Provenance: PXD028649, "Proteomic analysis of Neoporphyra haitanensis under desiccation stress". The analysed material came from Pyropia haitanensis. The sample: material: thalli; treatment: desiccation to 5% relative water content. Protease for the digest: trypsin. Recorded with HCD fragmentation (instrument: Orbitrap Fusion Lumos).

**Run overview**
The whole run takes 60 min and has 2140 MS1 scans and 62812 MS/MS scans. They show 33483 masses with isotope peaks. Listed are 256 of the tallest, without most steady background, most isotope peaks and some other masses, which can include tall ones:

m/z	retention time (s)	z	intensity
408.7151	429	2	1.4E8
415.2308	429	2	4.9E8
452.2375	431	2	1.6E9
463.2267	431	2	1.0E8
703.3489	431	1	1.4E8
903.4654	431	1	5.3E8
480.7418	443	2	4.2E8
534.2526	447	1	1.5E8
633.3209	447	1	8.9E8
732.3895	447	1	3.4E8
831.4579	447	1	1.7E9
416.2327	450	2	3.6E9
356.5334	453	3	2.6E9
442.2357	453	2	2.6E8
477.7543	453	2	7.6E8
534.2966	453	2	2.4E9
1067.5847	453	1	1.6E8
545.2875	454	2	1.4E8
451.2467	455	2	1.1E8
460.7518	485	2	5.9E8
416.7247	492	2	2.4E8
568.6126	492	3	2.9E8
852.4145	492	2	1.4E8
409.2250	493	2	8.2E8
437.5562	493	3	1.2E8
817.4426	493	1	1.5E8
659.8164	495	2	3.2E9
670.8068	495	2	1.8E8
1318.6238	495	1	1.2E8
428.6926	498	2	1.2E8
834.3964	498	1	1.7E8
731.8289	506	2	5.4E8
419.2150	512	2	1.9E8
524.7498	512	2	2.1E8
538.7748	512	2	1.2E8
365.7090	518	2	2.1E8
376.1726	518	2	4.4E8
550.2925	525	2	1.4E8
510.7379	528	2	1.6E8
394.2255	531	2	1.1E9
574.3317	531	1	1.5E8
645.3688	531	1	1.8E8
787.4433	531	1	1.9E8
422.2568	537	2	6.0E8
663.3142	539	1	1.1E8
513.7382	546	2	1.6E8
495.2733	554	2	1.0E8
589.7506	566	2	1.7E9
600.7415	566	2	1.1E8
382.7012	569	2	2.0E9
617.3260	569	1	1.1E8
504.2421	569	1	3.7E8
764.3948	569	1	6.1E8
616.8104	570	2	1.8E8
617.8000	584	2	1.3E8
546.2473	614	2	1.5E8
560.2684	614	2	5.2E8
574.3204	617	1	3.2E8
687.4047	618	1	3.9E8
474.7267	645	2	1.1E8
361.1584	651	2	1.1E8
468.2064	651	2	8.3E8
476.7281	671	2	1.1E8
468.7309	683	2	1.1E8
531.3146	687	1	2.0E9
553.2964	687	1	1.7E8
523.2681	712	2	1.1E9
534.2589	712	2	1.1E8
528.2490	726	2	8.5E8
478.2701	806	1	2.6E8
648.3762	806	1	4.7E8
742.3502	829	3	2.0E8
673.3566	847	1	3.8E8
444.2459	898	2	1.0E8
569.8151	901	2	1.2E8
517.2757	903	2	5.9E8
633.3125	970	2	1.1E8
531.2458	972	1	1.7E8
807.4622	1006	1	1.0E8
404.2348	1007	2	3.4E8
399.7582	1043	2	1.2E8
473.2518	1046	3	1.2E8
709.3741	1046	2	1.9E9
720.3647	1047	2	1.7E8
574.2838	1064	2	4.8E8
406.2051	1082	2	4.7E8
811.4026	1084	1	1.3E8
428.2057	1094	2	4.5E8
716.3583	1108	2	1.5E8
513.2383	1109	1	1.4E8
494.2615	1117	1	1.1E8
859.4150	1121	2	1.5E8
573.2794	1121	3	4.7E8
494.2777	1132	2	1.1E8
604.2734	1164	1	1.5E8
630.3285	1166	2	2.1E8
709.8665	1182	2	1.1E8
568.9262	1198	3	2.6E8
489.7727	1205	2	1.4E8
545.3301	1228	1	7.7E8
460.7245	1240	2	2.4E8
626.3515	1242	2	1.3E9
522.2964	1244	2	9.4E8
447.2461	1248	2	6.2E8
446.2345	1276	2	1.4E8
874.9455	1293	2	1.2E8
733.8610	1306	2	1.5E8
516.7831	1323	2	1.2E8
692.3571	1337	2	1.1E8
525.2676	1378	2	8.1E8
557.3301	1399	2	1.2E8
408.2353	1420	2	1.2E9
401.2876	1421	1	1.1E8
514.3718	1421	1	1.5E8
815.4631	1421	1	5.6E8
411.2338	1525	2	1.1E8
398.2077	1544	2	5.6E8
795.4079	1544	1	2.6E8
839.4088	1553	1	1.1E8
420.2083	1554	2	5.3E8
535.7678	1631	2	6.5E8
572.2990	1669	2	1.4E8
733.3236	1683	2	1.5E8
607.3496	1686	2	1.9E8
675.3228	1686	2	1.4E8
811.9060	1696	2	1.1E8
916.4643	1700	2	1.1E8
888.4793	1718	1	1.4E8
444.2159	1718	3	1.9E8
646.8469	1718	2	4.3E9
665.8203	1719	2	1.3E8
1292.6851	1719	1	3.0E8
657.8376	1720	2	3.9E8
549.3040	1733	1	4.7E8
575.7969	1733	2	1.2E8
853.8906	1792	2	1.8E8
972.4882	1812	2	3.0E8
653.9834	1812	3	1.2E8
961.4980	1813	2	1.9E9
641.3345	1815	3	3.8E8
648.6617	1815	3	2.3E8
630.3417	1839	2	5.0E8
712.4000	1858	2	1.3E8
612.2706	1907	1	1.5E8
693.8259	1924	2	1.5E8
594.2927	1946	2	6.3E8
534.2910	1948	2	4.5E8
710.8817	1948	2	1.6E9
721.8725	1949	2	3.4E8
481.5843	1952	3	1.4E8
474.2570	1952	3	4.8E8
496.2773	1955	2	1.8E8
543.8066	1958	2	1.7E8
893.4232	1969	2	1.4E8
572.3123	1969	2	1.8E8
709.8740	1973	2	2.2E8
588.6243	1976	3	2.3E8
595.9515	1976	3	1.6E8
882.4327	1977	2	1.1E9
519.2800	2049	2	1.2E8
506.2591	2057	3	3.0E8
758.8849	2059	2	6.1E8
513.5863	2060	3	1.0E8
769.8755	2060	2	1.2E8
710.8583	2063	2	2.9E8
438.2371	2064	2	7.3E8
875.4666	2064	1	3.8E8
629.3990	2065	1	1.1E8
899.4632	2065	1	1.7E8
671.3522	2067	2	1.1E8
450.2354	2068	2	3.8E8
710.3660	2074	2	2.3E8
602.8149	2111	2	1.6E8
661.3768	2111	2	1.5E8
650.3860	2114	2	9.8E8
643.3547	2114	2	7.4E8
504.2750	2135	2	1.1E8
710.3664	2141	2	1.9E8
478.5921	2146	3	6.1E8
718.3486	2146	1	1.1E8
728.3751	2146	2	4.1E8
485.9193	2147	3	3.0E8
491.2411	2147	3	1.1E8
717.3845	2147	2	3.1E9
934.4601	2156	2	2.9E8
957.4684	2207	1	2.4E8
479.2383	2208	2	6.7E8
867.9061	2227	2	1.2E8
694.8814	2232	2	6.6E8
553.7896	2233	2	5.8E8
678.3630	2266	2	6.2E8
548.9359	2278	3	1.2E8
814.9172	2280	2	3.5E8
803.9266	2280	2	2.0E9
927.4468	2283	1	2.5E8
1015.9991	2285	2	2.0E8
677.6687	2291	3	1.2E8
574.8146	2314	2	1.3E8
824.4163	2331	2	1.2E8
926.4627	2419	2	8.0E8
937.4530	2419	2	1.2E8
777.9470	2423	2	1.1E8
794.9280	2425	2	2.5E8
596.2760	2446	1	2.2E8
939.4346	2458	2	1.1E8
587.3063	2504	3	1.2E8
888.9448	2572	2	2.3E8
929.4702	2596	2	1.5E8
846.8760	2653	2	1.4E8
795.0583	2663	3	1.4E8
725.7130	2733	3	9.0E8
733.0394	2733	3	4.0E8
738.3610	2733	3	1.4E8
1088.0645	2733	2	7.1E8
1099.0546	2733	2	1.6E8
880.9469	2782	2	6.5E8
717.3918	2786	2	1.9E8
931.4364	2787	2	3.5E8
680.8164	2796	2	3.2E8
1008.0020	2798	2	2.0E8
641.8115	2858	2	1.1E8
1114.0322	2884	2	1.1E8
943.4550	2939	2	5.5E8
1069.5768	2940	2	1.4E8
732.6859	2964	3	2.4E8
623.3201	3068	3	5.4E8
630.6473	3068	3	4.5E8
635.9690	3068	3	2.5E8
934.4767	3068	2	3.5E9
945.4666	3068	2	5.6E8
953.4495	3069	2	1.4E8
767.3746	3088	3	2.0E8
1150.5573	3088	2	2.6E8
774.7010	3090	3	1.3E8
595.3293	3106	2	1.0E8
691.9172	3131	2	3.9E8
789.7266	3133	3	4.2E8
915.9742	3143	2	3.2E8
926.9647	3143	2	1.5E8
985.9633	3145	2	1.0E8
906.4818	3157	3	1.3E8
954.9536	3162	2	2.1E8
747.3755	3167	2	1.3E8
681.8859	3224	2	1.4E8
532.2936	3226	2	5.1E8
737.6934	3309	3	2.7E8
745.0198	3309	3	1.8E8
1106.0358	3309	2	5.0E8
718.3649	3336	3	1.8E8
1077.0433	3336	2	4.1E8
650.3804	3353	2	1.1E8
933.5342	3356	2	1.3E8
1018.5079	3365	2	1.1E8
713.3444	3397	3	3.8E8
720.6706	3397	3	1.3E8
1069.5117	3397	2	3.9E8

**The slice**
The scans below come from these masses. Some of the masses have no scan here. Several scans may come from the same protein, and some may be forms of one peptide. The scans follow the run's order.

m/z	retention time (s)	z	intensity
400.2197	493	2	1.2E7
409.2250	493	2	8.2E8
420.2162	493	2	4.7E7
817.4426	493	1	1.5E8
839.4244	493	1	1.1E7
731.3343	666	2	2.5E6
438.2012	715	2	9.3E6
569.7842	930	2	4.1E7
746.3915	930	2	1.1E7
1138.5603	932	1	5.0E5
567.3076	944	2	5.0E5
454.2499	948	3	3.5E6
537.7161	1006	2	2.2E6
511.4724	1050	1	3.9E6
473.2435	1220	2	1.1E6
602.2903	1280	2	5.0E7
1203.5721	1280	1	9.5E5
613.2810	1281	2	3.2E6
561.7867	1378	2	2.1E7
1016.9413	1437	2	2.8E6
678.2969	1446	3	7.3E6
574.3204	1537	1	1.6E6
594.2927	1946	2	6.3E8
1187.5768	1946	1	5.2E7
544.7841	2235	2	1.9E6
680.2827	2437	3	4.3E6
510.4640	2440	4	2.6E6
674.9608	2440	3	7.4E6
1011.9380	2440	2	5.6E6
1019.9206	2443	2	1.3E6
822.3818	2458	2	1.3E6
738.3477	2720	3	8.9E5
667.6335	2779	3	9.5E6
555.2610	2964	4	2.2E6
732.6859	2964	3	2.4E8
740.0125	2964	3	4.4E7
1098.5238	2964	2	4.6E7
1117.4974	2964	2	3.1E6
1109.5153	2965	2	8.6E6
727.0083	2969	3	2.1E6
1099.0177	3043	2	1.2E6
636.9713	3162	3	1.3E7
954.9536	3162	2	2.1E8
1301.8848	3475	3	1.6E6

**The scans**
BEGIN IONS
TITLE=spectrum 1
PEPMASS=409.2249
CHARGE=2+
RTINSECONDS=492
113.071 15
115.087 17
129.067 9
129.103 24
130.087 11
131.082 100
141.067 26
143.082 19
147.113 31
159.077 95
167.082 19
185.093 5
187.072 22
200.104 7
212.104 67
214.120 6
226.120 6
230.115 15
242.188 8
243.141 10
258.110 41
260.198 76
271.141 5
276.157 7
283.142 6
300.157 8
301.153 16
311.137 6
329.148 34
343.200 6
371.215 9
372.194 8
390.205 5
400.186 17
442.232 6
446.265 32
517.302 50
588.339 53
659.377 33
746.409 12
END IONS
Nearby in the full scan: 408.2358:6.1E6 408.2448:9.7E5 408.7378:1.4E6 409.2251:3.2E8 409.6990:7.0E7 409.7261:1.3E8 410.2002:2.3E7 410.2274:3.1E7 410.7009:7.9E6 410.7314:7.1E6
Best candidate: ASAAAGEIK
Confidence: 0.99
Fragment matches:
mz,ion
147.113,y1
260.198,y2
446.265,y4
517.302,y5
588.339,y6
659.377,y7
746.409,y8
159.077,b2
230.115,b3
301.153,b4
372.194,b5
129.103,y1-H2O
130.087,y1-NH3
242.188,y2-H2O
141.067,b2-H2O
212.104,b3-H2O
283.142,b4-H2O
131.082,a2
115.087,AA-CO internal
129.067,AG internal
143.082,AA internal
187.072,GE internal
200.104,AAG internal
214.120,AAA internal
258.110,AGE internal
271.141,AAAG internal
300.157,GEI internal
329.148,AAGE internal

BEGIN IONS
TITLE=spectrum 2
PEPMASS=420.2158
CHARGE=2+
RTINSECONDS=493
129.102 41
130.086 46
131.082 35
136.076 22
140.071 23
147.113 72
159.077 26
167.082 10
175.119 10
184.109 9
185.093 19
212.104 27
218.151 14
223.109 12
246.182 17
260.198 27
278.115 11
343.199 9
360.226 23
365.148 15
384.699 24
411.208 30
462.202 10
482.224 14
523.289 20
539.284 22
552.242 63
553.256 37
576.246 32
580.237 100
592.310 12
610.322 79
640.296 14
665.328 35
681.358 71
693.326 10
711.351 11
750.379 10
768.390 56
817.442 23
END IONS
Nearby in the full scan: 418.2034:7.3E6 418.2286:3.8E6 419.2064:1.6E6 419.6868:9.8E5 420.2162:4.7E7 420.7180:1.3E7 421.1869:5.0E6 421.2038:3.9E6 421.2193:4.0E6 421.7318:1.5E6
Against scan 1, this peptide measures about 21.98 Da heavier. The peaks in common include that scan's b2, y1 and y2. Shifted by that mass: that scan's y5 to 539.284, y6 to 610.322, y7 to 681.358, y8 to 768.390.
Best candidate: ASAAAGEIK and a sodium ion in place of a proton (+21.982 Da), position not fixed by the fragments
Confidence: 0.90
Fragment matches:
mz,ion
147.113,y1
260.198,y2
539.284,y5
610.322,y6
681.358,y7
768.390,y8
384.699,y8 2+
159.077,b2
580.237,b7
693.326,b8
129.102,y1-H2O
130.086,y1-NH3
592.310,y6-H2O
750.379,y8-H2O
212.104,b3-H2O
131.082,a2
552.242,a7
665.328,a8
411.208,p-H2O 2+

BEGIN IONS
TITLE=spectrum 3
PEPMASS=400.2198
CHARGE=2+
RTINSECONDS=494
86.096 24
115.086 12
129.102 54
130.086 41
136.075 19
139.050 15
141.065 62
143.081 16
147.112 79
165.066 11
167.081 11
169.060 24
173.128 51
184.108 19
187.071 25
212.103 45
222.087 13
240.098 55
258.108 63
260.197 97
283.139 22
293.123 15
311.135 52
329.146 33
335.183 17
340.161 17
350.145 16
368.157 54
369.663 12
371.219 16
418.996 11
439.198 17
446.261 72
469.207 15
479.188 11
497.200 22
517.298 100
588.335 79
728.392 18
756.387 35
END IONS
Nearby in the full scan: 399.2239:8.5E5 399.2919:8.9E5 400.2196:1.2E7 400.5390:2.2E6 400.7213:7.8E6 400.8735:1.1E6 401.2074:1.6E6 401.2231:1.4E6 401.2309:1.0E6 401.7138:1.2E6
Relative to scan 1, this peptide measures about 18.01 Da lighter. Recurring here: that scan's y1, y2, y4, y5 and y6. Shifted by that mass: that scan's b2 to 141.065, b3 to 212.103, b4 to 283.139, y8 to 728.392.
Best candidate: AS[Dehydrated]AAAGEIK
Confidence: 0.90
Fragment matches:
mz,ion
147.112,y1
260.197,y2
446.261,y4
517.298,y5
588.335,y6
728.392,y8
141.065,b2
212.103,b3
283.139,b4
129.102,y1-H2O
130.086,y1-NH3
184.108,a3
115.086,AA-CO internal
143.081,AA internal
169.060,GE-H2O internal
187.071,GE internal
240.098,AGE-H2O internal
258.108,AGE internal
329.146,AAGE internal
86.096,imm L/I

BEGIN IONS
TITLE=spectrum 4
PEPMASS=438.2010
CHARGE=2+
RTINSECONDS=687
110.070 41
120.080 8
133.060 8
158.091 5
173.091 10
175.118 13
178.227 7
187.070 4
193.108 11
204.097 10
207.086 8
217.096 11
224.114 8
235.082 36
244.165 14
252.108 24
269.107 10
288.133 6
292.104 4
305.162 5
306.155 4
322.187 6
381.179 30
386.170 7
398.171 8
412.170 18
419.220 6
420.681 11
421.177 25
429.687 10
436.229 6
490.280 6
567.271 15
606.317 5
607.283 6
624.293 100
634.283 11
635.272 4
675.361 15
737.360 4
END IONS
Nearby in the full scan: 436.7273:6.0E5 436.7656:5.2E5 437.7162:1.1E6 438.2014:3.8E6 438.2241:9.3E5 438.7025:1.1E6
Best candidate: NHGMNFR
Confidence: 0.99
Fragment matches:
mz,ion
175.118,y1
322.187,y2
436.229,y3
567.271,y4
624.293,y5
381.179,y6 2+
252.108,b2
158.091,y1-NH3
305.162,y2-NH3
235.082,b2-NH3
292.104,b3-NH3
224.114,a2
429.687,p-NH3 2+
110.070,imm H
120.080,imm F

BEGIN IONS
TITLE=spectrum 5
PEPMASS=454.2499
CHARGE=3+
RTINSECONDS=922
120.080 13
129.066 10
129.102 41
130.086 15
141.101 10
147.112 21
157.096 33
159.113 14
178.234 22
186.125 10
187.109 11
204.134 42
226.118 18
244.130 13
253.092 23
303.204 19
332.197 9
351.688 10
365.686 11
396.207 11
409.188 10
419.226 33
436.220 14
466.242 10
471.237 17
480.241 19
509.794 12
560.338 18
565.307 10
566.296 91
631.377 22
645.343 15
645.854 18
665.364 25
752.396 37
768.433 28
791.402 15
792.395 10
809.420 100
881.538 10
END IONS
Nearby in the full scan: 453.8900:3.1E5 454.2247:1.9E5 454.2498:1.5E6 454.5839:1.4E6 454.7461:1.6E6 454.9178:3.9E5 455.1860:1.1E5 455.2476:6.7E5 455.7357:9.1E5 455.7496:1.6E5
Best candidate: AGVDHIHAGTVVGK
Confidence: 0.99
Fragment matches:
mz,ion
147.112,y1
204.134,y2
303.204,y3
560.338,y6
631.377,y7
768.433,y8
881.538,y9
509.794,y10 2+
645.343,y13 2+
129.066,b2
365.686,b7 2+
480.241,b10 2+
129.102,y1-H2O
130.086,y1-NH3
186.125,y2-H2O
187.109,y2-NH3
471.237,b10-H2O 2+

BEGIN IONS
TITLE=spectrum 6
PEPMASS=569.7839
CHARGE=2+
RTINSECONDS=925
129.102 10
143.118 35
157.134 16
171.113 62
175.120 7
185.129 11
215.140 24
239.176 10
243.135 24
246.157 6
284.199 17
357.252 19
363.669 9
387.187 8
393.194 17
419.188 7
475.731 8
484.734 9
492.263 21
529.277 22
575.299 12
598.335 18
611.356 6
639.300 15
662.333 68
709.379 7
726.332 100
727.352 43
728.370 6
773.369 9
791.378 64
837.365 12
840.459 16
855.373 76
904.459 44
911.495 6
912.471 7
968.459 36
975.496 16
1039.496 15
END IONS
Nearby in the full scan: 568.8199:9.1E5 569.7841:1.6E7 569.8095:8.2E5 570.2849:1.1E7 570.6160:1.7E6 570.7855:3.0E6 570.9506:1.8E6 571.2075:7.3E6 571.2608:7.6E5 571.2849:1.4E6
Best candidate: VALESM[Oxidation]VM[Oxidation]AR
Confidence: 0.99
Fragment matches:
mz,ion
175.120,y1
246.157,y2
393.194,y3
492.263,y4
639.300,y5
726.332,y6
363.669,y6 2+
855.373,y7
968.459,y8
484.734,y8 2+
1039.496,y9
171.113,b2
284.199,b3
575.299,y5-CH4SO
662.333,y6-CH4SO
791.378,y7-CH4SO
837.365,y7-H2O
419.188,y7-H2O 2+
904.459,y8-CH4SO
475.731,y8-H2O 2+
975.496,y9-CH4SO
728.370,b7-H2O
143.118,a2
157.134,AL-CO internal
185.129,AL internal
215.140,LE-CO internal
243.135,LE internal

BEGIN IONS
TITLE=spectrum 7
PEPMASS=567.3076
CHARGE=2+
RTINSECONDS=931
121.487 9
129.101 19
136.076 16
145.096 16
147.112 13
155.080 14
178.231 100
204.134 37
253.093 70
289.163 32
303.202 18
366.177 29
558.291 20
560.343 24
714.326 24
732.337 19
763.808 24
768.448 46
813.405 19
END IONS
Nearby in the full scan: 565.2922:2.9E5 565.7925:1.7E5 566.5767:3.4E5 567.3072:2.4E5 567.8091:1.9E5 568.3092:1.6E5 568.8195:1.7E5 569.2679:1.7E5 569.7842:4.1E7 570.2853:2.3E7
Compared with scan 5, the neutral mass is about 227.13 Da lighter. The peaks in common include that scan's y1, y2, y3 and y6.
Best candidate: DHIHAGTVVGK
Confidence: 0.99
Fragment matches:
mz,ion
147.112,y1
204.134,y2
303.202,y3
560.343,y6
253.093,b2
366.177,b3
732.337,b7
129.101,y1-H2O
714.326,b7-H2O
813.405,b8-H2O

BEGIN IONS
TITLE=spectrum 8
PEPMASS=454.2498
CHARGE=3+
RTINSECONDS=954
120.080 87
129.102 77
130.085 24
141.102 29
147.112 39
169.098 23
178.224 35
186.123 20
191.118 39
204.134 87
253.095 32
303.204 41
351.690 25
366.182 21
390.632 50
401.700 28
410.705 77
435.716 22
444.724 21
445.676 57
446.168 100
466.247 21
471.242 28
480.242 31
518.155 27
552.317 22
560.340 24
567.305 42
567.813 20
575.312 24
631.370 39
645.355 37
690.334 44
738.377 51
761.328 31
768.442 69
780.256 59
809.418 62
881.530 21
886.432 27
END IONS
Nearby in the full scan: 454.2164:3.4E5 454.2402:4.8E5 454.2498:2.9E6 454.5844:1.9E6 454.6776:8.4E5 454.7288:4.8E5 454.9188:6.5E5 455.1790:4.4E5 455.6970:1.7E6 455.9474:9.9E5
The same precursor as scan 5. The peaks in common include scan 5's y1, y2, y3, y6, y7, y8, y9 and y13 2+.
Best candidate: AGVDHIHAGTVVGK
Confidence: 0.99
Fragment matches:
mz,ion
147.112,y1
204.134,y2
303.204,y3
560.340,y6
631.370,y7
768.442,y8
881.530,y9
567.305,y11 2+
645.355,y13 2+
480.242,b10 2+
129.102,y1-H2O
130.085,y1-NH3
186.123,y2-H2O
471.242,b10-H2O 2+

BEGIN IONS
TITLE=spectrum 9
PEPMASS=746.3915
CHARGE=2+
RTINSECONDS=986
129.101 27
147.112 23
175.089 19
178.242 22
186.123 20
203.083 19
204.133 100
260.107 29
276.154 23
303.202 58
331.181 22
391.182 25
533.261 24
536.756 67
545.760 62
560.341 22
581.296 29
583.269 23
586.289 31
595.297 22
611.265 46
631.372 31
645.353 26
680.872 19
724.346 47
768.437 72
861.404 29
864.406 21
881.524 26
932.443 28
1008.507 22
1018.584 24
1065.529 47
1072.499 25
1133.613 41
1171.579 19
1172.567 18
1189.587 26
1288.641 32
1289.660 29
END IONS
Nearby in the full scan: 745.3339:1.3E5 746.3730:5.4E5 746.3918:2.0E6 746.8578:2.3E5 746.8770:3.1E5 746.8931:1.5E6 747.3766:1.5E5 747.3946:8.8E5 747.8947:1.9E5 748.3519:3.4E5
Compared with scan 5, the neutral mass is about 131.04 Da heavier. The peaks in common include scan 5's y1, y2, y3, y6, y7, y8, y9 and y13 2+. Moved by the same mass, divided by the ion's charge: that scan's b2 to 260.107 (b3 here), b10 2+ to 545.760 (b11 2+ here).
Best candidate: MAGVDHIHAGTVVGK
Confidence: 0.99
Fragment matches:
mz,ion
147.112,y1
204.133,y2
303.202,y3
560.341,y6
631.372,y7
768.437,y8
881.524,y9
1018.584,y10
1133.613,y11
645.353,y13 2+
680.872,y14 2+
203.083,b2
260.107,b3
611.265,b6
724.346,b7
861.404,b8
932.443,b9
545.760,b11 2+
1189.587,b12
595.297,b12 2+
1288.641,b13
129.101,y1-H2O
186.123,y2-H2O
1072.499,b11-H2O
536.756,b11-H2O 2+
1171.579,b12-H2O
586.289,b12-H2O 2+
175.089,a2
583.269,a6

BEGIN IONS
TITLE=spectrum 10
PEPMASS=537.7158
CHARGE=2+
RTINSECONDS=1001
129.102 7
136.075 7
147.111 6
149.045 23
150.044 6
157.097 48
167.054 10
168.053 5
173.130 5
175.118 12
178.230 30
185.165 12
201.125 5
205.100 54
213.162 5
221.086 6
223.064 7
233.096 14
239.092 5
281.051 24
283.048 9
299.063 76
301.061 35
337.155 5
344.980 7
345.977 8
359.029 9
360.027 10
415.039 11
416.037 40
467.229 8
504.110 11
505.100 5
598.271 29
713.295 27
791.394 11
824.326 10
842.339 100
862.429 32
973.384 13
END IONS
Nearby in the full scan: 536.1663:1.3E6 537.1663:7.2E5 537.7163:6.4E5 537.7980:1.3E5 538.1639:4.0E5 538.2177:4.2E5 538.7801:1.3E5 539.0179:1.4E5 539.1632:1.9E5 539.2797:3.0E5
Best candidate: TMEDMYER
Confidence: 0.99
Fragment matches:
mz,ion
175.118,y1
467.229,y3
598.271,y4
713.295,y5
842.339,y6
973.384,y7
233.096,b2
824.326,y6-H2O
205.100,a2
136.075,imm Y

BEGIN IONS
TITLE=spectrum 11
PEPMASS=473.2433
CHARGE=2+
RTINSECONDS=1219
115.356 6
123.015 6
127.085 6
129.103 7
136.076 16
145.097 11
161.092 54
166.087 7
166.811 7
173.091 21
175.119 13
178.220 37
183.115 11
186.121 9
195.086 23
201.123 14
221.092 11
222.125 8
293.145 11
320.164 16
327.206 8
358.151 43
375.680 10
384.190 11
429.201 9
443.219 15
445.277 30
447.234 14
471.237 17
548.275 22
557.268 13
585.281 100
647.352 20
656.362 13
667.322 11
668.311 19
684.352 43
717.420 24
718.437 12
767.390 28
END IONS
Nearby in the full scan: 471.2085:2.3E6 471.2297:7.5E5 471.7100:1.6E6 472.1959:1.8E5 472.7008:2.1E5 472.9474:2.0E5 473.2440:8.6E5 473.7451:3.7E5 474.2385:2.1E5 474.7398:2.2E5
Best candidate: GHYLNVTAA
Confidence: 0.99
Fragment matches:
mz,ion
161.092,y2
195.086,b2
358.151,b3
471.237,b4
585.281,b5
293.145,b5 2+
684.352,b6
667.322,b6-NH3
767.390,b7-H2O
384.190,b7-H2O 2+
145.097,TA-CO internal
173.091,TA internal
183.115,VT-H2O internal
201.123,VT internal
327.206,LNV internal
136.076,imm Y

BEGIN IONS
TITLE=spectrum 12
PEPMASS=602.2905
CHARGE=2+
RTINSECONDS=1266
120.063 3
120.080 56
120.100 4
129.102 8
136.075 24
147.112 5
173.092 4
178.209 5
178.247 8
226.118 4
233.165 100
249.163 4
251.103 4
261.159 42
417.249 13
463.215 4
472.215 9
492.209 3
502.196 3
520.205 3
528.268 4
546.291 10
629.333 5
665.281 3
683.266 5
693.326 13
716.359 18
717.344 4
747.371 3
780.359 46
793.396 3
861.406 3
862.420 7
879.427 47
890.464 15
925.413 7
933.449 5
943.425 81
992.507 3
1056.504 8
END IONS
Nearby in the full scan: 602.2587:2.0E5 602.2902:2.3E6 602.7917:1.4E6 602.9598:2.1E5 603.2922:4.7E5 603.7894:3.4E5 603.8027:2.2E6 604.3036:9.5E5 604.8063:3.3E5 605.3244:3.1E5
Best candidate: FLYSM[Oxidation]EGVNK
Confidence: 0.99
Fragment matches:
mz,ion
147.112,y1
417.249,y4
546.291,y5
693.326,y6
780.359,y7
472.215,y8 2+
1056.504,y9
261.159,b2
943.425,b8
129.102,y1-H2O
716.359,y7-CH4SO
879.427,y8-CH4SO
463.215,y8-H2O 2+
992.507,y9-CH4SO
925.413,b8-H2O
233.165,a2
251.103,YS internal
120.080,imm F
136.075,imm Y

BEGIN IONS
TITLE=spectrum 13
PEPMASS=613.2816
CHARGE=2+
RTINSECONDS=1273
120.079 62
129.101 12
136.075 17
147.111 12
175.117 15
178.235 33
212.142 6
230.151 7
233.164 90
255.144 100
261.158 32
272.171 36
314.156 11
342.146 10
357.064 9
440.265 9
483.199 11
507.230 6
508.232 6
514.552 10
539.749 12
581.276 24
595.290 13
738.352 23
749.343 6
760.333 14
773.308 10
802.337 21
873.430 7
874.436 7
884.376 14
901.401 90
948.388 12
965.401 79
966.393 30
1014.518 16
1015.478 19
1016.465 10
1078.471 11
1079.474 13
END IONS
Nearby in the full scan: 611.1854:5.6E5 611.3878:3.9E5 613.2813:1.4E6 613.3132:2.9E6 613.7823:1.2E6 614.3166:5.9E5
Compared with scan 12, this peptide measures about 21.98 Da heavier. Shared peaks include that scan's b2 and y1. Moved by the same mass, divided by the ion's charge: that scan's b8 to 965.401, y7 to 802.337, y8 2+ to 483.199, y9 to 1078.471.
Best candidate: FLYSM[Oxidation]EGVNK with a sodium ion in place of a proton (+21.982 Da) (unlocalised)
Confidence: 0.90
Fragment matches:
mz,ion
147.111,y1
802.337,y7
483.199,y8 2+
1078.471,y9
539.749,y9 2+
261.158,b2
965.401,b8
129.101,y1-H2O
901.401,y8-CH4SO
948.388,y8-NH3
233.164,a2
581.276,p-CH4SO 2+
120.079,imm F
136.075,imm Y
1079.474,y9 iso1

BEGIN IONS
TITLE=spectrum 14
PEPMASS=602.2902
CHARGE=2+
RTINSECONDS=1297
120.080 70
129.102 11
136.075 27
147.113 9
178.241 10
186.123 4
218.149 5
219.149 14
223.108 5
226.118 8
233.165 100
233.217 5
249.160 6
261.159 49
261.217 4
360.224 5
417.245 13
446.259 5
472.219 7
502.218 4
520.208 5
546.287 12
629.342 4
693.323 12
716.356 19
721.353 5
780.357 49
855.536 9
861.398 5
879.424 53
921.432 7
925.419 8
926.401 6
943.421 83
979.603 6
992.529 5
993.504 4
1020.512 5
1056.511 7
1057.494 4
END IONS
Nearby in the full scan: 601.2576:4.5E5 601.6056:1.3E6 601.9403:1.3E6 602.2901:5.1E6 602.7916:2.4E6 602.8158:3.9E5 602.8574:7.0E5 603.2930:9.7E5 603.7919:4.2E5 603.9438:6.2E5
The same precursor as scan 12. The peaks in common include that scan's b2, b8, y1, y4, y5, y6, y7 and y9.
Best candidate: FLYSM[Oxidation]EGVNK
Confidence: 0.99
Fragment matches:
mz,ion
147.113,y1
360.224,y3
417.245,y4
546.287,y5
693.323,y6
780.357,y7
1056.511,y9
261.159,b2
943.421,b8
129.102,y1-H2O
716.356,y7-CH4SO
879.424,y8-CH4SO
925.419,b8-H2O
233.165,a2
120.080,imm F
136.075,imm Y

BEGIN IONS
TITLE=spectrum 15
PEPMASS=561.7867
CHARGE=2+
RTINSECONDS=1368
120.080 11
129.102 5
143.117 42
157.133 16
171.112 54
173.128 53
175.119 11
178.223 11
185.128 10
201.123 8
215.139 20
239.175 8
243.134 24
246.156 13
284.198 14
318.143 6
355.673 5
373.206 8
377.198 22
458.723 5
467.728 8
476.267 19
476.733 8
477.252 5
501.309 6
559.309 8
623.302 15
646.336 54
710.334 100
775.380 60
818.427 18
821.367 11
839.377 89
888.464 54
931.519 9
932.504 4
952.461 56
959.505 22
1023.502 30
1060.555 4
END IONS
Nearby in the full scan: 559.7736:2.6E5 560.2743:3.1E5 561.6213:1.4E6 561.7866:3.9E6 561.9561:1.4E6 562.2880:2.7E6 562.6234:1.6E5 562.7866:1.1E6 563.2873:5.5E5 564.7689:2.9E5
Relative to scan 6, this peptide measures about 15.99 Da lighter. The peaks in common include scan 6's b2, b3, y1 and y2. Moved by the same mass, divided by the ion's charge: scan 6's y3 to 377.198, y4 to 476.267, y5 to 623.302, y6 to 710.334, y6 2+ to 355.673.
Best candidate: VALESM[Oxidation]VMAR
Confidence: 0.99
Fragment matches:
mz,ion
175.119,y1
246.156,y2
377.198,y3
476.267,y4
623.302,y5
710.334,y6
355.673,y6 2+
839.377,y7
952.461,y8
476.733,y8 2+
1023.502,y9
171.112,b2
284.198,b3
646.336,y6-CH4SO
775.380,y7-CH4SO
821.367,y7-H2O
888.464,y8-CH4SO
467.728,y8-H2O 2+
959.505,y9-CH4SO
143.117,a2
157.133,AL-CO internal
185.128,AL internal
215.139,LE-CO internal
243.134,LE internal

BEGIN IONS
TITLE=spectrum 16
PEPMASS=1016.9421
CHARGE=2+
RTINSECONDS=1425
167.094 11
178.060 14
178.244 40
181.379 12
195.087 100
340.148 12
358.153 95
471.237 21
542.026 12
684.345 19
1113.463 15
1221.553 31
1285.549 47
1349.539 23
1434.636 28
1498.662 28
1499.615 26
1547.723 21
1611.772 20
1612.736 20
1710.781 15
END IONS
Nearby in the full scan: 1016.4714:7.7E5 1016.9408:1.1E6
Compared with scan 11, the neutral mass is about 1087.40 Da heavier. Shared peaks include that scan's b2, b3, b4 and b6.
Best candidate: GHYLNVTAATM[Oxidation]EDM[Oxidation]YER
Confidence: 0.90
Fragment matches:
mz,ion
1349.539,y11
195.087,b2
358.153,b3
471.237,b4
684.345,b6
1285.549,y11-CH4SO
1498.662,y13-CH4SO
167.094,a2

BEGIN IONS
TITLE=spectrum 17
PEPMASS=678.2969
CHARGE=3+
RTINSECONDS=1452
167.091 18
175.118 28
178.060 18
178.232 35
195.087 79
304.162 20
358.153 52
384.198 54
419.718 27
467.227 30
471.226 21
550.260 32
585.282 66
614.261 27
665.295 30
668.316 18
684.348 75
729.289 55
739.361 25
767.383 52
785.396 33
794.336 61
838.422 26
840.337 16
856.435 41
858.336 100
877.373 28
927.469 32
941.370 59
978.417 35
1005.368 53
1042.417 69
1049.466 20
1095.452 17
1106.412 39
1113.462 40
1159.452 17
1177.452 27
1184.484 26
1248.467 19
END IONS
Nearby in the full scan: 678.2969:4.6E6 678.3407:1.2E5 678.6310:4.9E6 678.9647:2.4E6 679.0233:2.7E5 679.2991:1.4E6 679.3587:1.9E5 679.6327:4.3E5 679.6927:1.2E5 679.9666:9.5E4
Same neutral mass as scan 16, in a different charge state and at about the same time. Shared peaks include that scan's b2, b3 and b6.
Best candidate: GHYLNVTAATM[Oxidation]EDM[Oxidation]YER
Confidence: 0.99
Fragment matches:
mz,ion
175.118,y1
304.162,y2
467.227,y3
614.261,y4
729.289,y5
858.336,y6
1005.368,y7
1106.412,y8
1177.452,y9
195.087,b2
358.153,b3
585.282,b5
684.348,b6
785.396,b7
856.435,b8
927.469,b9
550.260,y4-CH4SO
794.336,y6-CH4SO
941.370,y7-CH4SO
1042.417,y8-CH4SO
1159.452,y9-H2O
1184.484,y10-CH4SO
767.383,b7-H2O
384.198,b7-H2O 2+
838.422,b8-H2O
419.718,b8-H2O 2+
167.091,a2

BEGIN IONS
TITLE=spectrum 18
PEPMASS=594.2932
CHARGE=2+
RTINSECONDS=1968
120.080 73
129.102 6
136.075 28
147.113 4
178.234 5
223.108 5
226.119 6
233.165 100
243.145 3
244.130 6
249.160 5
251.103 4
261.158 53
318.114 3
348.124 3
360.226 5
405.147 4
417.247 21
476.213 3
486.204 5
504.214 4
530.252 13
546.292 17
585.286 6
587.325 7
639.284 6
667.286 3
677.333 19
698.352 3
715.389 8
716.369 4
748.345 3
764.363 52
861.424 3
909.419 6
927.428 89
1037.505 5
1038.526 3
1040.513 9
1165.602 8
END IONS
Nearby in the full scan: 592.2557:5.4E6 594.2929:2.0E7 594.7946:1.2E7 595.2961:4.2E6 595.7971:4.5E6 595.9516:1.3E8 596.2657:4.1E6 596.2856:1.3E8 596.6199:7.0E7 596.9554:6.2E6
Relative to scan 14, the neutral mass is about 15.99 Da lighter. The peaks in common include that scan's b2, y1, y3, y4 and y5. Moved by the same mass: scan 14's b8 to 927.428, y6 to 677.333, y7 to 764.363, y9 to 1040.513.
Best candidate: FLYSMEGVNK
Confidence: 0.99
Fragment matches:
mz,ion
147.113,y1
360.226,y3
417.247,y4
546.292,y5
677.333,y6
764.363,y7
1040.513,y9
261.158,b2
927.428,b8
129.102,y1-H2O
244.130,y2-NH3
243.145,b2-H2O
909.419,b8-H2O
233.165,a2
585.286,p-H2O 2+
223.108,YS-CO internal
251.103,YS internal
318.114,MEG internal
348.124,SME internal
405.147,SMEG internal
120.080,imm F
136.075,imm Y

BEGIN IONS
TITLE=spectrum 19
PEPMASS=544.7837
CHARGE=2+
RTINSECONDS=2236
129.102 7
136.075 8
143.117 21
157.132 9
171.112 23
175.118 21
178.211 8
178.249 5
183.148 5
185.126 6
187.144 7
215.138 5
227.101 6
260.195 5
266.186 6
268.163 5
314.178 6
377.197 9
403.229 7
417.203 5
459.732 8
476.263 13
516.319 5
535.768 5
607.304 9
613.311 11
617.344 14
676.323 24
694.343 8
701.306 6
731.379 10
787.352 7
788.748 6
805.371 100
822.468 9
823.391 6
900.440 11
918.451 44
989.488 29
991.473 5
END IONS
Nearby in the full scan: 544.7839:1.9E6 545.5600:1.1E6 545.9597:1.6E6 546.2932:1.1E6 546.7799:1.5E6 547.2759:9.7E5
Against scan 15, this peptide measures about 34.01 Da lighter. The peaks in common include that scan's b2, y1, y3 and y4. Moved by the same mass, divided by the ion's charge: that scan's y6 to 676.323, y7 to 805.371, y8 to 918.451, y8 2+ to 459.732, y9 to 989.488.
Best candidate: VALES[Dehydrated]MVMAR
Confidence: 0.85
Alternatives: something else (0.15)
Fragment matches:
mz,ion
175.118,y1
377.197,y3
476.263,y4
607.304,y5
676.323,y6
805.371,y7
918.451,y8
459.732,y8 2+
989.488,y9
171.112,b2
613.311,b6
787.352,y7-H2O
900.440,y8-H2O
266.186,b3-H2O
143.117,a2
535.768,p-H2O 2+
157.132,AL-CO internal
185.126,AL internal

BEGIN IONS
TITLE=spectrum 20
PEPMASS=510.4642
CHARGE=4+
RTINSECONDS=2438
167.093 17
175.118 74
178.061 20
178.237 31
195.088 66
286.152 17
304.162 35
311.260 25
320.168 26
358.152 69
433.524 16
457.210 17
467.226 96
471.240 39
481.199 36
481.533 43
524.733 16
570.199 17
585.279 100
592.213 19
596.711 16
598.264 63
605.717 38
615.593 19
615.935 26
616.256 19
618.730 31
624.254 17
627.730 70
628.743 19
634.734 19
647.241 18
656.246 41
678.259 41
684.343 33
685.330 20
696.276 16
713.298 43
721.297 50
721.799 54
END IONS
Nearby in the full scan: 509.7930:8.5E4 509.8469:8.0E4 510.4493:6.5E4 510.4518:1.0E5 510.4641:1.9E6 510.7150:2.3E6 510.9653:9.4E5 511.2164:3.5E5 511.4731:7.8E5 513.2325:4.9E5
Relative to scan 16, this peptide measures about 5.96 Da heavier. The peaks in common include that scan's b2, b3, b4 and b6.
Best candidate: GHYLNVTAATMEDMYER and a calcium ion in place of two protons (+37.947 Da), position not fixed by the fragments
Confidence: 0.90
Fragment matches:
mz,ion
175.118,y1
304.162,y2
467.226,y3
598.264,y4
713.298,y5
592.213,y9 2+
627.730,y10 2+
678.259,y11 2+
195.088,b2
358.152,b3
471.240,b4
585.279,b5
684.343,b6
721.297,b13 2+
286.152,y2-H2O
696.276,y5-NH3
618.730,y10-H2O 2+
167.093,a2
721.799,b13 2+ iso1

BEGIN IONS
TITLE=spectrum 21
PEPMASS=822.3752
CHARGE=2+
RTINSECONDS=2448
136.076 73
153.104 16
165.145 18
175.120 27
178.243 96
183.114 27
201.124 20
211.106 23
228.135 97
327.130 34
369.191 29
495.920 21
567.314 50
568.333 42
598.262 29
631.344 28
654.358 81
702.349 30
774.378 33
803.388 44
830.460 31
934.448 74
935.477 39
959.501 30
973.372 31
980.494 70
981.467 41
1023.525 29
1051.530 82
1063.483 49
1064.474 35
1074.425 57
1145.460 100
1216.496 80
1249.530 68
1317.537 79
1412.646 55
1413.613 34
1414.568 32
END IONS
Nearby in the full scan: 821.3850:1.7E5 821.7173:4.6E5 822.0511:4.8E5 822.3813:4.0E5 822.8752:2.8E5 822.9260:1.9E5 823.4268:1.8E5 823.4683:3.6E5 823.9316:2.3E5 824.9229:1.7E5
Relative to scan 10, the neutral mass is about 569.32 Da heavier. The peaks in common include that scan's y1, y4 and y7.
Best candidate: LNVTAATMEDMYER
Confidence: 0.99
Fragment matches:
mz,ion
175.120,y1
598.262,y4
973.372,y7
1074.425,y8
1145.460,y9
1216.496,y10
1317.537,y11
228.135,b2
211.106,b2-NH3
654.358,b7-NH3
136.076,imm Y

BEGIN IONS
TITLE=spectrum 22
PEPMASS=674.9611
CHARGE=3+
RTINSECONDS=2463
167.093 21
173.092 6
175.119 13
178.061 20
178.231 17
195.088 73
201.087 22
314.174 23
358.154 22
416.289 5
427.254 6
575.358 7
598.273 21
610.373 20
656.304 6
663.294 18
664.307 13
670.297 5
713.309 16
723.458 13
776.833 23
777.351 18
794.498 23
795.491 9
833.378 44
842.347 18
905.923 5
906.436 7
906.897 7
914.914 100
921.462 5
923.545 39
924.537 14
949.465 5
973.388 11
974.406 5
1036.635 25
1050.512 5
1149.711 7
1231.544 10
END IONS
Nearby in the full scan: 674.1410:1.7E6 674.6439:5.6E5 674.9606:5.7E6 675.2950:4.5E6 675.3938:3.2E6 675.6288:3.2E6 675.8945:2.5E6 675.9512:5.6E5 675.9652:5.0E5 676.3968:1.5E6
Best candidate: no reliable match

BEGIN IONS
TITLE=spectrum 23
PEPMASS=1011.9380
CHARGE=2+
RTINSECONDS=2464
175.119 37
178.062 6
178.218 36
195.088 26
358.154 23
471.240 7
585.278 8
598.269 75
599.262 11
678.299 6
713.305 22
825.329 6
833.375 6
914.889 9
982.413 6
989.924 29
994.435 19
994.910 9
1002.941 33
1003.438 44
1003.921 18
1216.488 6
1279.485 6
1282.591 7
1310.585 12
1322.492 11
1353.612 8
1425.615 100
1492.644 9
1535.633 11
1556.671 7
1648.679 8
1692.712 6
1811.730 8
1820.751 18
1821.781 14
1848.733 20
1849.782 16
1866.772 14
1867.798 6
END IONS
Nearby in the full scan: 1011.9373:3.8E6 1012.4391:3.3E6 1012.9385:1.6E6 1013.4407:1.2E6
Relative to scan 17, the neutral mass is about 10.01 Da lighter. Shared peaks include scan 17's b2, b3, b5 and y1.
Best candidate: GHYLNVTAATMEDMYER with a sodium ion in place of a proton (+21.982 Da) (unlocalised)
Confidence: 0.90
Fragment matches:
mz,ion
175.119,y1
598.269,y4
713.305,y5
833.375,y14 2+
914.889,y15 2+
195.088,b2
358.154,b3
471.240,b4
585.278,b5
1310.585,b12
1425.615,b13
1556.671,b14
1848.733,b16
1322.492,y11-NH3
1535.633,y13-NH3
1648.679,y14-NH3
1811.730,y15-NH3
1282.591,a12
1002.941,p-H2O 2+
1003.438,p-NH3 2+

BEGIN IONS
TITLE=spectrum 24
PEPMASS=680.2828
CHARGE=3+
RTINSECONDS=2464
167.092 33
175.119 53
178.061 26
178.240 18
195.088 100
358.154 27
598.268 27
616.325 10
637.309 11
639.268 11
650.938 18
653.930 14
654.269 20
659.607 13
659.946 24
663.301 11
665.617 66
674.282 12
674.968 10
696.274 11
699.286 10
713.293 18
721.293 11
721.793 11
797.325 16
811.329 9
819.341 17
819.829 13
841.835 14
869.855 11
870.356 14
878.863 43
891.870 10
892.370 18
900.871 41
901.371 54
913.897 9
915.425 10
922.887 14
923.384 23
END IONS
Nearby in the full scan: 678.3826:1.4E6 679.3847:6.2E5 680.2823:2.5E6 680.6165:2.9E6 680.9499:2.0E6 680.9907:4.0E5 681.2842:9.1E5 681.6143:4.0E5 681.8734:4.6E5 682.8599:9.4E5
Best candidate: GHYLNVTAATMEDMYER + a calcium ion in place of two protons (+37.947 Da) (site open)
Confidence: 0.40
Alternatives: something else (0.60)
Fragment matches:
mz,ion
175.119,y1
598.268,y4
713.293,y5
922.887,y15 2+
195.088,b2
358.154,b3
721.293,b13 2+
696.274,y5-NH3
167.092,a2
674.282,p-H2O 3+
721.793,b13 2+ iso1
923.384,y15 2+ iso1

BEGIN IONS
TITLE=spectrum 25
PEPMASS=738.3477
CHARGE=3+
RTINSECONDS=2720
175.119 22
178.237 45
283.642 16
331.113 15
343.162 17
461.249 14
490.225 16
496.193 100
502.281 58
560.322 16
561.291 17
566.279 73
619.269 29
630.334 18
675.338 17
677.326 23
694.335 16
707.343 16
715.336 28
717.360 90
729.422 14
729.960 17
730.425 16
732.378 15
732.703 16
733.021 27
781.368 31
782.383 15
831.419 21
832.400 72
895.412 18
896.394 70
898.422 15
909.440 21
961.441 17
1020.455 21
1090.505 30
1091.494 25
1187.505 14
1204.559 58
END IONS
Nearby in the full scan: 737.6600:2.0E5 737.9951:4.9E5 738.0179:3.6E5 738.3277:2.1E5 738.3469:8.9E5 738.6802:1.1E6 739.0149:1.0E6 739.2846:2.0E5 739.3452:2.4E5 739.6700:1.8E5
Best candidate: GGLDFLKDDENIN[Deamidated]SQPFM[Oxidation]R
Confidence: 0.75
Alternatives: GGLDFLKDDENINSQPFM[Oxidation]R at M+1 (0.15); GGLDFLKDDEN[Deamidated]INSQPFM[Oxidation]R (0.05)
Fragment matches, assuming the first:
mz,ion
175.119,y1
566.279,y4
283.642,y4 2+
694.335,y5
781.368,y6
896.394,y7
343.162,b4
490.225,b5
1090.505,b10
1204.559,b11
502.281,y4-CH4SO
630.334,y5-CH4SO
832.400,y7-CH4SO

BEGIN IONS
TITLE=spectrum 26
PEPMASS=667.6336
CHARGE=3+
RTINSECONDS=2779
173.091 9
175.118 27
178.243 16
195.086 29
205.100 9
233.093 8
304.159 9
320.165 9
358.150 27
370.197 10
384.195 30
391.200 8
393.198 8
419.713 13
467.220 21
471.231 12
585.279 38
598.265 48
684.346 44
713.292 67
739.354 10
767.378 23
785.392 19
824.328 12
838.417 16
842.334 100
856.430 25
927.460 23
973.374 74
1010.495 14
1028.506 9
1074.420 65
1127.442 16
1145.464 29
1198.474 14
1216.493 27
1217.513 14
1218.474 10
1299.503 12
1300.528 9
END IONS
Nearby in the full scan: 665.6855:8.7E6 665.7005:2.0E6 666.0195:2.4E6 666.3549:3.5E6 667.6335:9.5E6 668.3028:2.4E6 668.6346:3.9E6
Against scan 23, the neutral mass is about 21.98 Da lighter. Recurring here: scan 23's b2, b3, b4, b5, y1, y4 and y5.
Best candidate: GHYLNVTAATMEDMYER
Confidence: 0.99
Fragment matches:
mz,ion
175.118,y1
304.159,y2
467.220,y3
598.265,y4
713.292,y5
842.334,y6
973.374,y7
1074.420,y8
1145.464,y9
1216.493,y10
195.086,b2
358.150,b3
471.231,b4
585.279,b5
684.346,b6
785.392,b7
393.198,b7 2+
856.430,b8
927.460,b9
1028.506,b10
824.328,y6-H2O
1127.442,y9-H2O
1198.474,y10-H2O
1300.528,y11-NH3
767.378,b7-H2O
384.195,b7-H2O 2+
838.417,b8-H2O
419.713,b8-H2O 2+
1010.495,b10-H2O
173.091,TA internal
205.100,TM-CO internal
233.093,TM internal

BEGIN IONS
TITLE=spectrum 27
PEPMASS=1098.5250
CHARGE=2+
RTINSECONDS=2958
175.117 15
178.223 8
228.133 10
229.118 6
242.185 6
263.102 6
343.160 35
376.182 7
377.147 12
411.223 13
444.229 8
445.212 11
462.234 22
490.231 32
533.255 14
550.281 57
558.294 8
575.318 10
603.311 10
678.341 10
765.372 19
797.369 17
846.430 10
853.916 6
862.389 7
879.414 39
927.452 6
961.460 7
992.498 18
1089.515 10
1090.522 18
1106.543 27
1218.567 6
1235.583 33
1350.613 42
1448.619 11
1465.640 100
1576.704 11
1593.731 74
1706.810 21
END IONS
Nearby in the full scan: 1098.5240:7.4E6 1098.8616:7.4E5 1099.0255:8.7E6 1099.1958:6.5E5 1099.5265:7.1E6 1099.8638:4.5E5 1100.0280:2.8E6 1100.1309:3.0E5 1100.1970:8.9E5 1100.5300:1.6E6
Best candidate: GGLDFLKDDENINSQPFMR
Confidence: 0.99
Fragment matches:
mz,ion
175.117,y1
550.281,y4
678.341,y5
765.372,y6
879.414,y7
992.498,y8
1106.543,y9
1235.583,y10
1350.613,y11
1465.640,y12
1593.731,y13
797.369,y13 2+
1706.810,y14
853.916,y14 2+
927.452,y15 2+
228.133,b3
343.160,b4
490.231,b5
603.311,b6
846.430,b8
961.460,b9
533.255,y4-NH3
862.389,y7-NH3
1218.567,y10-NH3
1448.619,y12-NH3
1576.704,y13-NH3
462.234,a5
575.318,a6
1089.515,p-H2O 2+
229.118,LD internal
242.185,LK internal
263.102,DF internal

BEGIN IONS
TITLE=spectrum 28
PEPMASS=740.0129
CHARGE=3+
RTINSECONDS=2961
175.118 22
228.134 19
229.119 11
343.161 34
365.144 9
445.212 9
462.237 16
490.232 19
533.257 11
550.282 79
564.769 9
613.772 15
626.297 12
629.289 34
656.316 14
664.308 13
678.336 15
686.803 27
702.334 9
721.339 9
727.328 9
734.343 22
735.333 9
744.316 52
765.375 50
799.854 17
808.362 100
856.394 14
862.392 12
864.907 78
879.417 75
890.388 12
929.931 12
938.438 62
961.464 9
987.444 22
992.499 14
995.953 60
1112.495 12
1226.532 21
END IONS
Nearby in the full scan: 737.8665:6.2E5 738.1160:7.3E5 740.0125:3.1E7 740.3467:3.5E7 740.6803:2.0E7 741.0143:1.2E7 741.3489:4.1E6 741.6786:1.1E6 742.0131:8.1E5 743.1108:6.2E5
Compared with scan 27, this peptide measures about 21.98 Da heavier. Shared peaks include scan 27's b5, b9, y1, y4, y5, y6, y7 and y8. Moved by the same mass, divided by the ion's charge: that scan's y13 2+ to 808.362, y14 2+ to 864.907, y15 2+ to 938.438.
Best candidate: GGLDFLKDDENINSQPFMR, carrying a sodium ion in place of a proton (+21.982 Da) at an undetermined site
Confidence: 0.90
Fragment matches:
mz,ion
175.118,y1
550.282,y4
678.336,y5
765.375,y6
879.417,y7
992.499,y8
629.289,y10 2+
686.803,y11 2+
744.316,y12 2+
808.362,y13 2+
864.907,y14 2+
938.438,y15 2+
995.953,y16 2+
664.308,y16 3+
228.134,b3
343.161,b4
490.232,b5
961.464,b9
1112.495,b10
1226.532,b11
613.772,b11 2+
727.328,b13 2+
533.257,y4-NH3
862.392,y7-NH3
799.854,y13-NH3 2+
856.394,y14-NH3 2+
929.931,y15-NH3 2+
987.444,y16-NH3 2+
462.237,a5
734.343,p-NH3 3+
229.119,LD internal

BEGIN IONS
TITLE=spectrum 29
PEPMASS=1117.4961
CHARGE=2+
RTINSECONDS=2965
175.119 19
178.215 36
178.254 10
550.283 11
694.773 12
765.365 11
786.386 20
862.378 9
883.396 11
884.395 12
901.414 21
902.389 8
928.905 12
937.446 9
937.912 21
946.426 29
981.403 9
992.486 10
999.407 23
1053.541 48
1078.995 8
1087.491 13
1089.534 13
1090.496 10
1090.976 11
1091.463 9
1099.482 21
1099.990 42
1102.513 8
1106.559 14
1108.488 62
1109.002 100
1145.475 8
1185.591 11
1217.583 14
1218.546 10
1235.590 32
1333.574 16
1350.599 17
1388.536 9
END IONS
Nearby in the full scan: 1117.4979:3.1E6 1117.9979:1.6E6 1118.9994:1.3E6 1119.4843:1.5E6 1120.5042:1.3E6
Best candidate: GGLDFLKDDENINSQPFMR plus a calcium ion in place of two protons (+37.947 Da), site not determined
Confidence: 0.40
Alternatives: something else (0.60)
Fragment matches:
mz,ion
175.119,y1
550.283,y4
765.365,y6
992.486,y8
1106.559,y9
1235.590,y10
1350.599,y11
946.426,y15 2+
884.395,b8
999.407,b9
862.378,y7-NH3
1089.534,y9-NH3
1217.583,y10-H2O
1218.546,y10-NH3
1333.574,y11-NH3
937.912,y15-NH3 2+
981.403,b9-H2O
1108.488,p-H2O 2+
1109.002,p-NH3 2+

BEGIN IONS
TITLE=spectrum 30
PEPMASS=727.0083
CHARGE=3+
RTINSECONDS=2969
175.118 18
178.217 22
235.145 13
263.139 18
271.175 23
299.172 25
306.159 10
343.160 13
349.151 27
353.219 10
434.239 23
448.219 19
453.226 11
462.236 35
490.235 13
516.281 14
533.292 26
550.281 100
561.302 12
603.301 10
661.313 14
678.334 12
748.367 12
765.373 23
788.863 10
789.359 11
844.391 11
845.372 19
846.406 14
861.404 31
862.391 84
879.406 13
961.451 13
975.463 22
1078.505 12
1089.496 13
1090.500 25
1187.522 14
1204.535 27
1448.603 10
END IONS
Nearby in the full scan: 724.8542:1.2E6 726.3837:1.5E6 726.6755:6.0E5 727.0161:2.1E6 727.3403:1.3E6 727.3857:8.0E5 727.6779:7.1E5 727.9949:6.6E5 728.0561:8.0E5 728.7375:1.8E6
Against scan 27, the neutral mass is about 17.03 Da lighter. The peaks in common include that scan's b4, b5, b9, y1, y4, y5 and y6. Shifted by that mass, divided by the ion's charge: scan 27's y7 to 862.391, y8 to 975.463, y9 to 1089.496, y12 to 1448.603, y13 2+ to 788.863.
Best candidate: GGLDFLKDDENIN[Ammonia-loss]SQPFMR
Confidence: 0.65
Alternatives: GGLDFLKDDEN[Ammonia-loss]INSQPFMR (0.05); something else (0.30)
The peaks do not settle the modification site.
Fragment matches, assuming the first:
mz,ion
175.118,y1
306.159,y2
453.226,y3
550.281,y4
678.334,y5
765.373,y6
862.391,y7
975.463,y8
1089.496,y9
1448.603,y12
788.863,y13 2+
343.160,b4
490.235,b5
961.451,b9
1090.500,b10
1204.535,b11
661.313,y5-NH3
844.391,y7-H2O
845.372,y7-NH3
1187.522,b11-NH3
462.236,a5
789.359,y13 2+ iso1

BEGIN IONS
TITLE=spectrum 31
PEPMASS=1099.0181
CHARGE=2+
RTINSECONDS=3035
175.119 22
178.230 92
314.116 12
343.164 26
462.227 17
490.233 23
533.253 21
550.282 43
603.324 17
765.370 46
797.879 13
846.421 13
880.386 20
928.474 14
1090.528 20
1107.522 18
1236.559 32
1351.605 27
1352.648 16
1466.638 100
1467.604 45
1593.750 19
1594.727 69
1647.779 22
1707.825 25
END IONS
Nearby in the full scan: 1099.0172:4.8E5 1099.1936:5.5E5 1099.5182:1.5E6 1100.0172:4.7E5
Against scan 27, this peptide measures about 0.99 Da heavier. Recurring here: that scan's b4, b5, b6, b8, y1, y4 and y6. Moved by the same mass: that scan's y7 to 880.386, y9 to 1107.522, y10 to 1236.559, y11 to 1351.605, y12 to 1466.638.
Best candidate: GGLDFLKDDENIN[Deamidated]SQPFMR
Confidence: 0.90
Alternatives: GGLDFLKDDEN[Deamidated]INSQPFMR (0.05)
The peaks do not settle the modification site.
Fragment matches, assuming the first:
mz,ion
175.119,y1
550.282,y4
765.370,y6
880.386,y7
1107.522,y9
1236.559,y10
1351.605,y11
1466.638,y12
1594.727,y13
797.879,y13 2+
1707.825,y14
343.164,b4
490.233,b5
603.324,b6
846.421,b8
1090.528,b10
1647.779,b15
533.253,y4-NH3

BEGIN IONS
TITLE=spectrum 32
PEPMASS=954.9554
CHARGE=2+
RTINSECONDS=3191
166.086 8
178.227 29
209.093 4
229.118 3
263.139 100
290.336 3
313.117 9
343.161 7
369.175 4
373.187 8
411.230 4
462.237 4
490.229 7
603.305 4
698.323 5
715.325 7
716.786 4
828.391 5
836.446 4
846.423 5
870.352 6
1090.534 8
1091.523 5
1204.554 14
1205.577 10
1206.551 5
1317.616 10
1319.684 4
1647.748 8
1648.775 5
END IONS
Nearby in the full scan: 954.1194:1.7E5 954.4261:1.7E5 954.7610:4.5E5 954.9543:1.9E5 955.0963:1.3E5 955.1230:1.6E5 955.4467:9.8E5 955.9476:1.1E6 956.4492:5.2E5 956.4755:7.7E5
Against scan 27, this peptide measures about 287.14 Da lighter. The peaks in common include that scan's b4, b5, b6 and b8. Shifted by that mass: scan 27's y4 to 263.139 (y2 here).
Best candidate: GGLDFLKDDENINSQPF
Confidence: 0.99
Fragment matches:
mz,ion
166.086,y1
263.139,y2
343.161,b4
490.229,b5
603.305,b6
846.423,b8
1204.554,b11
1317.616,b12
373.187,y3-H2O
462.237,a5
229.118,LD internal

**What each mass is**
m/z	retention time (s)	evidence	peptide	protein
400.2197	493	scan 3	AS[Dehydrated]AAAGEIK	rbcL
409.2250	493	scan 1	ASAAAGEIK	rbcL
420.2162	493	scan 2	ASAAAGEIK and a sodium ion in place of a proton (+21.982 Da), position not fixed by the fragments	rbcL
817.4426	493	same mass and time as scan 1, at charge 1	ASAAAGEIK	rbcL
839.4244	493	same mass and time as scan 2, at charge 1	ASAAAGEIK + a sodium ion in place of a proton (+21.982 Da) (site open)	rbcL
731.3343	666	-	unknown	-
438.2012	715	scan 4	NHGMNFR	rbcL
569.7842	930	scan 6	VALESM[Oxidation]VM[Oxidation]AR	rbcL
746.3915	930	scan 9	MAGVDHIHAGTVVGK	rbcL
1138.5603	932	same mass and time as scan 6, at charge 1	VALESM[Oxidation]VM[Oxidation]AR	rbcL
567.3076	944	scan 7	DHIHAGTVVGK	rbcL
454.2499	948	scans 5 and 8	AGVDHIHAGTVVGK	rbcL
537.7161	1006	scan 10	TMEDMYER	rbcL
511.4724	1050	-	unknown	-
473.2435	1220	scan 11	GHYLNVTAA	rbcL
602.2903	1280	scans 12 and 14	FLYSM[Oxidation]EGVNK	rbcL
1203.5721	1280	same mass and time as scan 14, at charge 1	FLYSM[Oxidation]EGVNK	rbcL
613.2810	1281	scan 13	FLYSM[Oxidation]EGVNK with a sodium ion in place of a proton (+21.982 Da); the site is not settled	rbcL
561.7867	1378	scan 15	VALESM[Oxidation]VMAR	rbcL
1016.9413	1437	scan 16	GHYLNVTAATM[Oxidation]EDM[Oxidation]YER	rbcL
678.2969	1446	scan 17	GHYLNVTAATM[Oxidation]EDM[Oxidation]YER	rbcL
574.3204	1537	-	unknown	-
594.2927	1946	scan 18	FLYSMEGVNK	rbcL
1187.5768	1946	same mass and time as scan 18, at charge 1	FLYSMEGVNK	rbcL
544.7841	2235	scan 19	VALES[Dehydrated]MVMAR	rbcL
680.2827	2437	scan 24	GHYLNVTAATMEDMYER with a calcium ion in place of two protons (+37.947 Da) (unlocalised) (only a guess)	rbcL, if the peptide is right
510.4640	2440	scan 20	GHYLNVTAATMEDMYER + a calcium ion in place of two protons (+37.947 Da) (site open)	rbcL
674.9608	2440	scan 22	unknown	-
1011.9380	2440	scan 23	GHYLNVTAATMEDMYER plus a sodium ion in place of a proton (+21.982 Da), site not determined	rbcL
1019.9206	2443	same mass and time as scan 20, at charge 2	GHYLNVTAATMEDMYER with a calcium ion in place of two protons (+37.947 Da); the site is not settled	rbcL
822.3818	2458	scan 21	LNVTAATMEDMYER	rbcL
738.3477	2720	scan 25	GGLDFLKDDENIN[Deamidated]SQPFM[Oxidation]R (modification uncertain)	rbcL
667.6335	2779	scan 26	GHYLNVTAATMEDMYER	rbcL
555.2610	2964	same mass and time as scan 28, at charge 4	GGLDFLKDDENINSQPFMR and a sodium ion in place of a proton (+21.982 Da), position not fixed by the fragments	rbcL
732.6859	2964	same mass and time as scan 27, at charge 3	GGLDFLKDDENINSQPFMR	rbcL
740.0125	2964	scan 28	GGLDFLKDDENINSQPFMR with a sodium ion in place of a proton (+21.982 Da) (unlocalised)	rbcL
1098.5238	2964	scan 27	GGLDFLKDDENINSQPFMR	rbcL
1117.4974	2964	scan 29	GGLDFLKDDENINSQPFMR, carrying a calcium ion in place of two protons (+37.947 Da) at an undetermined site (only a guess)	rbcL, if the peptide is right
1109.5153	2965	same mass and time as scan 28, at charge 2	GGLDFLKDDENINSQPFMR, carrying a sodium ion in place of a proton (+21.982 Da) at an undetermined site	rbcL
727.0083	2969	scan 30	GGLDFLKDDENIN[Ammonia-loss]SQPFMR (uncertain)	rbcL, if the peptide is right
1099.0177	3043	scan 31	GGLDFLKDDENIN[Deamidated]SQPFMR (site uncertain)	rbcL
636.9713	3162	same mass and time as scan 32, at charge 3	GGLDFLKDDENINSQPF	rbcL
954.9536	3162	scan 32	GGLDFLKDDENINSQPF	rbcL
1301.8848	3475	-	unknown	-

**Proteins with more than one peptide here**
- Scans 1, 2, 3, 4, 5, 6, 7, 8, 9, 10, 11, 12, 13, 14, 15, 16, 17, 18, 19, 20, 21, 23, 25, 26, 27, 28, 31 and 32: 13 peptides of Ribulose bisphosphate carboxylase large chain (rbcL, Q760R5, Pyropia haitanensis). These scans cover residues 199-217, 222-257, 309-315, 323-337 and 425-434 of its 488 residues. Scans 24, 29 and 30 may belong here too.